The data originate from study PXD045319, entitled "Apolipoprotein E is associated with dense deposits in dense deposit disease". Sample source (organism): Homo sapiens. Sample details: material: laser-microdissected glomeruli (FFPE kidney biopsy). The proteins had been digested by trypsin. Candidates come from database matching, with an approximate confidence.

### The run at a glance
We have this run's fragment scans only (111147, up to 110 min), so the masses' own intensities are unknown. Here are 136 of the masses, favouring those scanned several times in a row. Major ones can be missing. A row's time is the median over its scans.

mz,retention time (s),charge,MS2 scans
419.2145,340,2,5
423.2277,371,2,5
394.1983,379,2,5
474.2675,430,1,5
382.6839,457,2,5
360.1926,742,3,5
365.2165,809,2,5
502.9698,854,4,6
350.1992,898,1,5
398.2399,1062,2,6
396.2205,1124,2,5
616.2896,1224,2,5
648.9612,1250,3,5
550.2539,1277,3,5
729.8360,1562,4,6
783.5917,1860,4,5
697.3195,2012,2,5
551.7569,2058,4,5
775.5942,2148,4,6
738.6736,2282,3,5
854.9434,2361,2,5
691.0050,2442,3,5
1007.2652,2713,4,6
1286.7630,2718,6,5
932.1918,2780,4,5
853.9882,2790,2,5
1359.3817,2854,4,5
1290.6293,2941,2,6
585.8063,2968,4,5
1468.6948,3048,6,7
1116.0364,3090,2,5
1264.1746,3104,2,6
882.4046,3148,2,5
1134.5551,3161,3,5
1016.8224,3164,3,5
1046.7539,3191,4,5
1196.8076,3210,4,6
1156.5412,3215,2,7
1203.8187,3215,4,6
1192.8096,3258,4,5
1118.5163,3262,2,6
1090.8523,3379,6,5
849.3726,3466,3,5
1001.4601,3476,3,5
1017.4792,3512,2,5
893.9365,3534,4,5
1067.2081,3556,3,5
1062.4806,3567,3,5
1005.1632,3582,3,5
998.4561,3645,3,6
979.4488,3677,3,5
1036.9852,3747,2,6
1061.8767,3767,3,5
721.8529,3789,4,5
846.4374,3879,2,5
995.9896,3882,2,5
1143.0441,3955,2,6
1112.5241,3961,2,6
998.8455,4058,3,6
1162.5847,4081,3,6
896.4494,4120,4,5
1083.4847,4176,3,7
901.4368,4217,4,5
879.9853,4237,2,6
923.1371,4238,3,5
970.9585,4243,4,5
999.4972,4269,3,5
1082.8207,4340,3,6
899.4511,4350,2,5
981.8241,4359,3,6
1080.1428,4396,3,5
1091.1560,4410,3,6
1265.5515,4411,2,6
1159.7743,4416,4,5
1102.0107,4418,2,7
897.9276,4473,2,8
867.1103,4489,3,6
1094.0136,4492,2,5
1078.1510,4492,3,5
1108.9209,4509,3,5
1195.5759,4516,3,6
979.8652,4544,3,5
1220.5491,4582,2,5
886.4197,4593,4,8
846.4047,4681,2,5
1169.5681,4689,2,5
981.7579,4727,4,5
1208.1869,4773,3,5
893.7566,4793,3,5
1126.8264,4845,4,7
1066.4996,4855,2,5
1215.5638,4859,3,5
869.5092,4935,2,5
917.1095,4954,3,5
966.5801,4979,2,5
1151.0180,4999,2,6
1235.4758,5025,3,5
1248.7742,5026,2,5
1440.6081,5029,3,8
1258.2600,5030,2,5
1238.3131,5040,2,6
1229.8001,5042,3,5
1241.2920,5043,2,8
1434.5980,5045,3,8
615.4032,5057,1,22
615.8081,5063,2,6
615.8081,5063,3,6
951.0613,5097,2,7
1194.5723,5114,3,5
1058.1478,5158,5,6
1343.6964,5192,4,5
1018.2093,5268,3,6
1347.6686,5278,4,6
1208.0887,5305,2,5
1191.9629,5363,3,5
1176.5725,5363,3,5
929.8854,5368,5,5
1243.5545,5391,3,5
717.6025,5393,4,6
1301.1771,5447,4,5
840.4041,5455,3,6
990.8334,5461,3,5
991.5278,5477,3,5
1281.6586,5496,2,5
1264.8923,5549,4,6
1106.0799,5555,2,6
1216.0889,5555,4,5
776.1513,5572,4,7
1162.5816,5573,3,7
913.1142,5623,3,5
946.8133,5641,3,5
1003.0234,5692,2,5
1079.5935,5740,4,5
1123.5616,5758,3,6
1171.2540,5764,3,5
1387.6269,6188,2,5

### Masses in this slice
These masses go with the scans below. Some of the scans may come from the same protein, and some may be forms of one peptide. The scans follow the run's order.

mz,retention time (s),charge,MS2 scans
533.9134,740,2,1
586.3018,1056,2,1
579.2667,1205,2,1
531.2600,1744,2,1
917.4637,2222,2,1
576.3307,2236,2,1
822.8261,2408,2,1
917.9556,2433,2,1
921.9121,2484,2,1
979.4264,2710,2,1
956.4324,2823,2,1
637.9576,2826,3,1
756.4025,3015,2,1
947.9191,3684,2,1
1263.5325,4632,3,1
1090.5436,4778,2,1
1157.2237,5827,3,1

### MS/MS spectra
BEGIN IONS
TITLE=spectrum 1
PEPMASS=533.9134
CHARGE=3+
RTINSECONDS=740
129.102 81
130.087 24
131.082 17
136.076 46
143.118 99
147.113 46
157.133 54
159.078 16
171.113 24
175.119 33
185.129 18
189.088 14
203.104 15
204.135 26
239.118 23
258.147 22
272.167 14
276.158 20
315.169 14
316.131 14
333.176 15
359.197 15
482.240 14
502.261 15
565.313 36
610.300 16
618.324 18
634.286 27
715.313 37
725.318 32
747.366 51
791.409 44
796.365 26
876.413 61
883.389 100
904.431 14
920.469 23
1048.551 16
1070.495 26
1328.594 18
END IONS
Hits:
* AVTEQ(deam)GHELSNEER (confidence 95%)
Annotation:
143.118 → a2
171.113 → b2
175.119 → y1
272.167 → b3
315.169 → LSN internal
634.286 → y5
715.313 → y12²⁺
747.366 → y6
876.413 → y7
1070.495 → y9
1328.594 → y11

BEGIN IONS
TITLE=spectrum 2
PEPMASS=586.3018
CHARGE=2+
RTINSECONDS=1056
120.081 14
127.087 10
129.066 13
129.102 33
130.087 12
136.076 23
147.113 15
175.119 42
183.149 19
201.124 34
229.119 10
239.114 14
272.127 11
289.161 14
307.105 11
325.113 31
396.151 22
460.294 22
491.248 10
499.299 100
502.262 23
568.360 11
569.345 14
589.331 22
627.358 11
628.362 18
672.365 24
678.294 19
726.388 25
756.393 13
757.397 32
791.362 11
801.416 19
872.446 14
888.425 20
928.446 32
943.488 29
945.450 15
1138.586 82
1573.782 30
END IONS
Hits:
* EVAAEAVPETR (confidence 99%)
Annotation:
175.119 → y1
201.124 → a2
229.119 → b2
272.127 → AAE internal
502.262 → y4
672.365 → y6
801.416 → y7
872.446 → y8
943.488 → y9

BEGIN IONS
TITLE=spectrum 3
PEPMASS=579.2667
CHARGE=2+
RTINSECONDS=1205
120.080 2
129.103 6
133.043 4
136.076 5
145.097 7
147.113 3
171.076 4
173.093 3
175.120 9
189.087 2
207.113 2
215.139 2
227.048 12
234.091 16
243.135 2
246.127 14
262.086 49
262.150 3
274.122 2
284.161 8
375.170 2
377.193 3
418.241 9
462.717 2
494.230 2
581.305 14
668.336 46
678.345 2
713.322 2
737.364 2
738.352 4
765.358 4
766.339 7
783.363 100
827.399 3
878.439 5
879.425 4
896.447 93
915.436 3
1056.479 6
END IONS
Hits:
* TC(cam)LDSYGVSR (confidence 99%)
Annotation:
133.043 → imm C(cam)
136.076 → imm Y
175.120 → y1
234.091 → a2
246.127 → C(cam)L-CO internal
262.086 → b2
262.150 → y2
274.122 → C(cam)L internal
375.170 → b3
418.241 → y4
581.305 → y5
668.336 → y6
765.358 → y7-H2O
766.339 → y7-NH3
783.363 → y7
878.439 → y8-H2O
879.425 → y8-NH3
896.447 → y8
1056.479 → y9

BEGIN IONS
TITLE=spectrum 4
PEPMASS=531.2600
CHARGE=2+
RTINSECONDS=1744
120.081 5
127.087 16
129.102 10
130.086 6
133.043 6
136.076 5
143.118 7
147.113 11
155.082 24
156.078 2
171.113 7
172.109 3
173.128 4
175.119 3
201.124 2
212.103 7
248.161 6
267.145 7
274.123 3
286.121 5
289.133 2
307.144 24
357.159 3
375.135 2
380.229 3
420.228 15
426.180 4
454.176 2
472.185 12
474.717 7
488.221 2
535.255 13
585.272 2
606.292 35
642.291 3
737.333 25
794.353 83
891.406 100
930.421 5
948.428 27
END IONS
Hits:
* LGPGMADIC(cam)K (confidence 99%)
Annotation:
127.087 → GP-CO internal
129.102 → y1-H2O
130.086 → y1-NH3
133.043 → imm C(cam)
143.118 → a2
147.113 → y1
155.082 → GP internal
171.113 → b2
212.103 → GPG internal
274.123 → IC(cam) internal
286.121 → PGM internal
289.133 → y2-H2O
307.144 → y2
357.159 → PGMA internal
375.135 → GMAD internal
420.228 → y3
472.185 → PGMAD internal
474.717 → y9²⁺
535.255 → y4
585.272 → PGMADI internal
606.292 → y5
642.291 → b7
737.333 → y6
794.353 → y7
891.406 → y8
930.421 → y9-H2O
948.428 → y9

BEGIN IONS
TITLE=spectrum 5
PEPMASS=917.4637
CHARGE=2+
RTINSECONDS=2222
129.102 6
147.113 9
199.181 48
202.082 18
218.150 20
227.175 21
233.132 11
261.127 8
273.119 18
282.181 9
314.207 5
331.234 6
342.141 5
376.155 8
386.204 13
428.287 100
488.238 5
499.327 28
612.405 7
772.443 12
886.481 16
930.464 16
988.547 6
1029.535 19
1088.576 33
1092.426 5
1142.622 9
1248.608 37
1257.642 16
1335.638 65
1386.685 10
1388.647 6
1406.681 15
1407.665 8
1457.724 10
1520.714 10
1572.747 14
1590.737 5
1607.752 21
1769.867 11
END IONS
Hits:
* IISNASC(cam)TTNC(cam)LAPLAK (confidence 99%)
Annotation:
129.102 → y1-H2O
147.113 → y1
199.181 → a2
202.082 → SN internal
218.150 → y2
227.175 → b2
273.119 → SNA internal
282.181 → LAP internal
314.207 → b3
331.234 → y3
386.204 → ISNA internal
428.287 → y4
499.327 → y5
612.405 → y6
772.443 → y7
886.481 → y8
1088.576 → y10
1248.608 → y11
1335.638 → y12
1406.681 → y13
1520.714 → y14
1590.737 → y15-NH3
1607.752 → y15
Probable co-eluting peptide: M(ox)LDAEDIVNTARPDEK, charge 2, m/z 916.94; its peaks: b2 261.127, b3 376.155, y4 488.238, y8 930.464, y9 1029.535, y10 1142.622, y11 1257.642, y12 1386.685, y13 1457.724, y14 1572.747

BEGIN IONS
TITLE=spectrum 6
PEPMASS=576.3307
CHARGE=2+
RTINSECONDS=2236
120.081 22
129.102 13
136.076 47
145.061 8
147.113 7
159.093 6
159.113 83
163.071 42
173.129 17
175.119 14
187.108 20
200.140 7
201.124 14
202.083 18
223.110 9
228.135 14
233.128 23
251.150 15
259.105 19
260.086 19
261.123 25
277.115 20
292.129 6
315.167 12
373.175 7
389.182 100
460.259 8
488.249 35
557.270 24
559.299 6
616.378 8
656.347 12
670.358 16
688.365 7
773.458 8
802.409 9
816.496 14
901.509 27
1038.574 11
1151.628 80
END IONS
Hits:
* LHQLLDLSGR (confidence 90%)
Annotation:
175.119 → y1
251.150 → b2
773.458 → y7
901.509 → y8
1038.574 → y9

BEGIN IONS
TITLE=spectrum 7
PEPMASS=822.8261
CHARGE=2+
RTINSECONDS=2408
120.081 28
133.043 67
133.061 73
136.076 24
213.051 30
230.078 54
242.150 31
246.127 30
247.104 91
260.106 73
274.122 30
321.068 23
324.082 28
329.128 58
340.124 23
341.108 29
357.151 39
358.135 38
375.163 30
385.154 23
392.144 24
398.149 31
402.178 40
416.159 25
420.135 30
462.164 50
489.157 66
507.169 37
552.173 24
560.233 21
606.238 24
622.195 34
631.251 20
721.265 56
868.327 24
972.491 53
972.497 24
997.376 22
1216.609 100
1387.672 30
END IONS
Hits:
* VC(cam)C(cam)SVDFEC(cam)LQNN (confidence 99%)
Annotation:
120.081 → imm F
133.043 → imm C(cam)
133.061 → y1
230.078 → y2-NH3
242.150 → LQ internal
246.127 → C(cam)L-CO internal
247.104 → y2
260.106 → b2
274.122 → C(cam)L internal
321.068 → C(cam)C(cam) internal
357.151 → y3-H2O
358.135 → y3-NH3
375.163 → y3
392.144 → a3
402.178 → C(cam)LQ internal
420.135 → b3
462.164 → C(cam)SVD internal
489.157 → b4-H2O
507.169 → b4
552.173 → DFEC(cam) internal
606.238 → b5
631.251 → y5-NH3
721.265 → b6
868.327 → b7
997.376 → b8

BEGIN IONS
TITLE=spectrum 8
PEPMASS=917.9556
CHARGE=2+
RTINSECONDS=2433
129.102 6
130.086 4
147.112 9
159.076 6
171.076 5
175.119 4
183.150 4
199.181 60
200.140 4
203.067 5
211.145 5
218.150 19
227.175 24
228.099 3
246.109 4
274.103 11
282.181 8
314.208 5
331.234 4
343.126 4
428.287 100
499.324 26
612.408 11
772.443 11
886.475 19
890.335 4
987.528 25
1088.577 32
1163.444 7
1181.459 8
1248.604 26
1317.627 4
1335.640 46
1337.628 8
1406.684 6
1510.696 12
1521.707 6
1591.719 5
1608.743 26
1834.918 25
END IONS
Compared with scan 5, the neutral mass is about 0.98 Da heavier. Shared peaks include scan 5's y5, y6, y7, y8, y10, y11, y12 and y13. Shifted by that mass: that scan's y14 to 1521.707, y15 to 1608.743.
Hits:
* IISN(deam)ASC(cam)TTNC(cam)LAPLAK (confidence 98%)
Annotation:
129.102 → y1-H2O
130.086 → y1-NH3
147.112 → y1
159.076 → AS internal
183.150 → PL-CO internal
199.181 → a2
200.140 → y2-H2O
203.067 → SN(deam) internal
211.145 → PL internal
218.150 → y2
227.175 → b2
274.103 → SN(deam)A internal
282.181 → LAP internal
314.208 → b3
331.234 → y3
428.287 → y4
499.324 → y5
612.408 → y6
772.443 → y7
886.475 → y8
987.528 → y9
1088.577 → y10
1248.604 → y11
1317.627 → y12-H2O
1335.640 → y12
1406.684 → y13
1521.707 → y14
1591.719 → y15-NH3
1608.743 → y15

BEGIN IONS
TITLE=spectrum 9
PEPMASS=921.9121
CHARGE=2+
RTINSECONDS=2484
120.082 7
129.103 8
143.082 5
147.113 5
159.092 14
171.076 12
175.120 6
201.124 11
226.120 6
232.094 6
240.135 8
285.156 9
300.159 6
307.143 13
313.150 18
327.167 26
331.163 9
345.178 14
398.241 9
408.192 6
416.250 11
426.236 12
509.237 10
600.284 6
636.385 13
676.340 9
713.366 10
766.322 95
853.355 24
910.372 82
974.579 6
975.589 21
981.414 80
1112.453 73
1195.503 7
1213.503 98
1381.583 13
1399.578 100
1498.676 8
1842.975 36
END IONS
Hits:
* LSGSVWTMAGSPC(cam)TTC(cam)K (confidence 99%)
Annotation:
129.103 → y1-H2O
147.113 → y1
159.092 → imm W
201.124 → b2
232.094 → SGS internal
240.135 → b3-H2O
307.143 → y2
313.150 → AGSP internal
327.167 → b4-H2O
331.163 → SGSV internal
345.178 → b4
408.192 → y3
426.236 → b5-H2O
509.237 → y4
713.366 → b7-H2O
766.322 → y6
853.355 → y7
910.372 → y8
981.414 → y9
1112.453 → y10
1195.503 → y11-H2O
1213.503 → y11
1381.583 → y12-H2O
1399.578 → y12

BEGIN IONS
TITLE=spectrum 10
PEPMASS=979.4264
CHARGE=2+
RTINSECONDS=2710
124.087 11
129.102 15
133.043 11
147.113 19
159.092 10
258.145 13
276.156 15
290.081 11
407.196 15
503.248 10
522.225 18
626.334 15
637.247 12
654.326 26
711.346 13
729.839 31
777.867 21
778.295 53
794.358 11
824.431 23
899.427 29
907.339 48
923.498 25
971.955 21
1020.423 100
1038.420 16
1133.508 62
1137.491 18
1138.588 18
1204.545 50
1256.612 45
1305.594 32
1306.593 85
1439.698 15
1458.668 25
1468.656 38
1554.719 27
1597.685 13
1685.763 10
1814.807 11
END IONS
Hits:
* LSC(cam)EYTAILEGEC(cam)C(cam)PR (confidence 99%)
Annotation:
133.043 → imm C(cam)
778.295 → y6
907.339 → y7
1020.423 → y8
1133.508 → y9
1204.545 → y10
1305.594 → y11
1468.656 → y12
1597.685 → y13

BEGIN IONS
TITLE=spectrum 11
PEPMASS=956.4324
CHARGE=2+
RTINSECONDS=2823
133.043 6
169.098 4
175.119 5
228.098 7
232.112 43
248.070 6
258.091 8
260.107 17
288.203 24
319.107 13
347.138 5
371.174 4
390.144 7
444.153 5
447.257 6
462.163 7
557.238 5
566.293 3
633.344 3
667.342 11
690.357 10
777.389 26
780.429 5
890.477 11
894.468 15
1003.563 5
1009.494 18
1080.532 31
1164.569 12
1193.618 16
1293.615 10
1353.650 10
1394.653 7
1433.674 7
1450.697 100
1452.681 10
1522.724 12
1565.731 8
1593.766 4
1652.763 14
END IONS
Hits:
* C(cam)VSDPC(cam)LADNITYDIR (confidence 99%)
Annotation:
133.043 → a1
175.119 → y1
232.112 → a2
258.091 → PC(cam) internal
260.107 → b2
288.203 → y2
347.138 → b3
371.174 → PC(cam)L internal
444.153 → b4-H2O
462.163 → b4
557.238 → PC(cam)LAD internal
566.293 → y4
667.342 → y5
780.429 → y6
894.468 → y7
1009.494 → y8
1080.532 → y9
1193.618 → y10
1353.650 → y11
1433.674 → y12-NH3
1450.697 → y12
1565.731 → y13
1652.763 → y14

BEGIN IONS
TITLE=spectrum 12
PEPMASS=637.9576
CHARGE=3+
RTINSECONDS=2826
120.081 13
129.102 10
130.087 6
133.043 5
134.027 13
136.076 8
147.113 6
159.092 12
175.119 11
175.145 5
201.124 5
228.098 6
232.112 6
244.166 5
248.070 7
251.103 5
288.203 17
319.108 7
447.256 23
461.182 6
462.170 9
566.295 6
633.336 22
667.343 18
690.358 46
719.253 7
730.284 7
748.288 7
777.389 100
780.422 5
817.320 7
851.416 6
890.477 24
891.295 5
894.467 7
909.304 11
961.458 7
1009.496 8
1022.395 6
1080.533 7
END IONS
The same neutral mass as scan 11, at another charge and at about the same time. Shared peaks include scan 11's y1, y2, y4, y5, y6, y7, y8 and y9.
Hits:
* C(cam)VSDPC(cam)LADNITYDIR (confidence 99%)
Annotation:
133.043 → a1
136.076 → imm Y
175.119 → y1
232.112 → a2
288.203 → y2
462.170 → b4
566.295 → y4
667.343 → y5
719.253 → b6
780.422 → y6
894.467 → y7
1009.496 → y8
1080.533 → y9

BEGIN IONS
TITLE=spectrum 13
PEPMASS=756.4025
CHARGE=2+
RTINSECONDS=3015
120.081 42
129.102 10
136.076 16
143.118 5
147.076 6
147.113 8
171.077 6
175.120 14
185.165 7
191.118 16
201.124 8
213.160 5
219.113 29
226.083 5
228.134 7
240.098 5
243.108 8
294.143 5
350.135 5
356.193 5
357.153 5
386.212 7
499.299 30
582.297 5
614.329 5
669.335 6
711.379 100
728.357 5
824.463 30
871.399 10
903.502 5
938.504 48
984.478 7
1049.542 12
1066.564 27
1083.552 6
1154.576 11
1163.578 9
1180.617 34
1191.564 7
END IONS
Hits:
* FALNQNLPDLGGPR (confidence 99%)
Annotation:
120.081 → imm F
175.120 → y1
191.118 → a2
219.113 → b2
228.134 → LN internal
243.108 → NQ internal
356.193 → y7²⁺
357.153 → NQN internal
386.212 → y4
499.299 → y5
582.297 → y11-NH3²⁺
614.329 → y6
711.379 → y7
824.463 → y8
938.504 → y9
1049.542 → y10-NH3
1066.564 → y10
1163.578 → y11-NH3
1180.617 → y11

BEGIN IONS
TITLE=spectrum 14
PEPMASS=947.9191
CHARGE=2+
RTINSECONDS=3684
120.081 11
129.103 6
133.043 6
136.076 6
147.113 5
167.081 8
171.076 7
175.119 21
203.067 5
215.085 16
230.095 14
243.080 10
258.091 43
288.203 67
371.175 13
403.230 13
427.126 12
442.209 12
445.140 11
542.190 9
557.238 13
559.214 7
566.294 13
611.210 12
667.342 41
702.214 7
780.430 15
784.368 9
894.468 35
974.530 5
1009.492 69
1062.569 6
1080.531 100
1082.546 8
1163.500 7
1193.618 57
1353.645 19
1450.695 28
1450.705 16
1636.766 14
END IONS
Relative to scan 11, this peptide measures about 17.03 Da lighter. Shared peaks include scan 11's y5, y6, y7, y8, y9, y10, y11 and y12. Shifted by that mass: that scan's b2 to 243.080, b4 to 445.140.
Hits:
* C(pyrocam)VSDPC(cam)LADNITYDIR (confidence 75%)
* something unlisted (confidence 25%)
Annotation:
133.043 → imm C(cam)
136.076 → imm Y
175.119 → y1
203.067 → SD internal
215.085 → a2
230.095 → PC(cam)-CO internal
243.080 → b2
258.091 → PC(cam) internal
288.203 → y2
371.175 → PC(cam)L internal
403.230 → y3
427.126 → b4-H2O
442.209 → PC(cam)LA internal
445.140 → b4
542.190 → b5
557.238 → PC(cam)LAD internal
566.294 → y4
667.342 → y5
780.430 → y6
894.468 → y7
1009.492 → y8
1080.531 → y9
1193.618 → y10
1353.645 → y11
1450.695 → y12

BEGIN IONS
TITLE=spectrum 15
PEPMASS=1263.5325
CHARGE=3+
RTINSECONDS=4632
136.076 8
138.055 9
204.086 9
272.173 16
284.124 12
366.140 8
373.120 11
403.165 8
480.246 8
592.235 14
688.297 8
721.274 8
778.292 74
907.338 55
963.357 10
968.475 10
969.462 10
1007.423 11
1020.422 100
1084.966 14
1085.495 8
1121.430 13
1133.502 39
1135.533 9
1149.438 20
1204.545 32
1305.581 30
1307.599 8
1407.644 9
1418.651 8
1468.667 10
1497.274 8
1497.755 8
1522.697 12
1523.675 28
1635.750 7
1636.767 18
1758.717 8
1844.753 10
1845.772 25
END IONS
Relative to scan 10, the neutral mass is about 1830.74 Da heavier. Recurring here: scan 10's y6, y7, y8, y9, y10, y11 and y12.
Hits:
* C(cam)LEGEVDC(cam)WPLTC(cam)PNLSC(cam)EYTAILEGEC(cam)C(cam)PR (confidence 99%)
Annotation:
136.076 → imm Y
272.173 → y2
403.165 → b3
592.235 → y4
688.297 → b6
721.274 → y5
778.292 → y6
907.338 → y7
963.357 → b8
1020.422 → y8
1084.966 → y18²⁺
1133.502 → y9
1149.438 → b9
1204.545 → y10
1305.581 → y11
1468.667 → y12
1844.753 → y15

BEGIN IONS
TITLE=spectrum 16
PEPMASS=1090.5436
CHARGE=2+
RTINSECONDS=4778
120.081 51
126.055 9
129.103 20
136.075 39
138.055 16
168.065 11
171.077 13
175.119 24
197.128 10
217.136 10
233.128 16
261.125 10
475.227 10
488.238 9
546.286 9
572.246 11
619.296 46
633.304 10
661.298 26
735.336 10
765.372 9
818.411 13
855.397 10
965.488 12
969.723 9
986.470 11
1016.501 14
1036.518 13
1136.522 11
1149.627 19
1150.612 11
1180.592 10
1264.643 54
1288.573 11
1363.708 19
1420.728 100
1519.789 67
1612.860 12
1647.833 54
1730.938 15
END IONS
Hits:
* ASGGPYGAVGVDLAFEQLLC(cam)R (confidence 99%)
Annotation:
120.081 → imm F
136.075 → imm Y
175.119 → y1
233.128 → PY-CO internal
261.125 → PY internal
572.246 → b7-H2O
633.304 → a8
661.298 → b8
818.411 → y6
965.488 → y7
1036.518 → y8
1149.627 → y9
1264.643 → y10
1363.708 → y11
1420.728 → y12
1519.789 → y13
1647.833 → y15

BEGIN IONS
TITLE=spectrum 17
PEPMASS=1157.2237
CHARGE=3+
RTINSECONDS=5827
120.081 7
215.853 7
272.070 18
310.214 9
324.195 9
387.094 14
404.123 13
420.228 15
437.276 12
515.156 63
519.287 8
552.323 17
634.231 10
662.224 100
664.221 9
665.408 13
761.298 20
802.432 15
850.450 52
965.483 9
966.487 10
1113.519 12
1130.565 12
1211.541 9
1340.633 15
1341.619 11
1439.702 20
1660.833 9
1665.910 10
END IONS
Hits:
* (pyro)-QC(cam)DQFVAEYEPVLIEILVEVM(ox)DPSFVC(cam)LK (confidence 90%)
Annotation:
120.081 → imm F
272.070 → b2
310.214 → PVL internal
387.094 → b3
404.123 → C(cam)DQ internal
420.228 → y3
515.156 → b4
519.287 → y4
634.231 → a5
662.224 → b5
761.298 → b6
850.450 → y7
965.483 → y8
966.487 → y8 13C
1340.633 → y11
1439.702 → y12

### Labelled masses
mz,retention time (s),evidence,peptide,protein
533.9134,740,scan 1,AVTEQ(deam)GHELSNEER,YWHAB
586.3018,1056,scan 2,EVAAEAVPETR,KANK3
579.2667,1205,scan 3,TC(cam)LDSYGVSR,NELL1
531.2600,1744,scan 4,LGPGMADIC(cam)K,PSAP
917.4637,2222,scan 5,IISNASC(cam)TTNC(cam)LAPLAK,GAPDH
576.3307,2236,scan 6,LHQLLDLSGR,HSPA12B
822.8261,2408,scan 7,VC(cam)C(cam)SVDFEC(cam)LQNN,NELL1
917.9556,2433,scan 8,IISN(deam)ASC(cam)TTNC(cam)LAPLAK,GAPDH
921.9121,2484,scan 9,LSGSVWTMAGSPC(cam)TTC(cam)K,NELL1
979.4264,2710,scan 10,LSC(cam)EYTAILEGEC(cam)C(cam)PR,NELL1
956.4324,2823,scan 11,C(cam)VSDPC(cam)LADNITYDIR,NELL1
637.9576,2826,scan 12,C(cam)VSDPC(cam)LADNITYDIR,NELL1
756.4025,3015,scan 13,FALNQNLPDLGGPR,KANK3
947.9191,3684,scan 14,C(pyrocam)VSDPC(cam)LADNITYDIR (uncertain),"NELL1, if the peptide is right"
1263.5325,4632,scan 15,C(cam)LEGEVDC(cam)WPLTC(cam)PNLSC(cam)EYTAILEGEC(cam)C(cam)PR,NELL1
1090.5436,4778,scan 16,ASGGPYGAVGVDLAFEQLLC(cam)R,HSPA12B
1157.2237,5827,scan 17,(pyro)-QC(cam)DQFVAEYEPVLIEILVEVM(ox)DPSFVC(cam)LK,PSAP

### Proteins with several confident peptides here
- Scans 2 and 13: 2 peptides of KN motif and ankyrin repeat domain-containing protein 3 (KANK3, Q6NY19). These scans cover residues 4-17 and 302-312 of its 821 residues.
- Scans 3, 7, 9, 10, 11, 12 and 15: 6 peptides of Protein kinase C-binding protein NELL1 (NELL1, Q92832). These scans cover residues 718-764, 766-792 and 798-810 of its 810 residues. Scan 14 may belong here too.
- Scans 4 and 17: 2 peptides of Prosaposin (PSAP, P07602). These scans cover residues 233-242 and 450-478 of its 524 residues.
- Scans 6 and 16: 2 peptides of Heat shock 70 kDa protein 12B (HSPA12B, Q96MM6). These scans cover residues 255-264 and 346-366 of its 686 residues.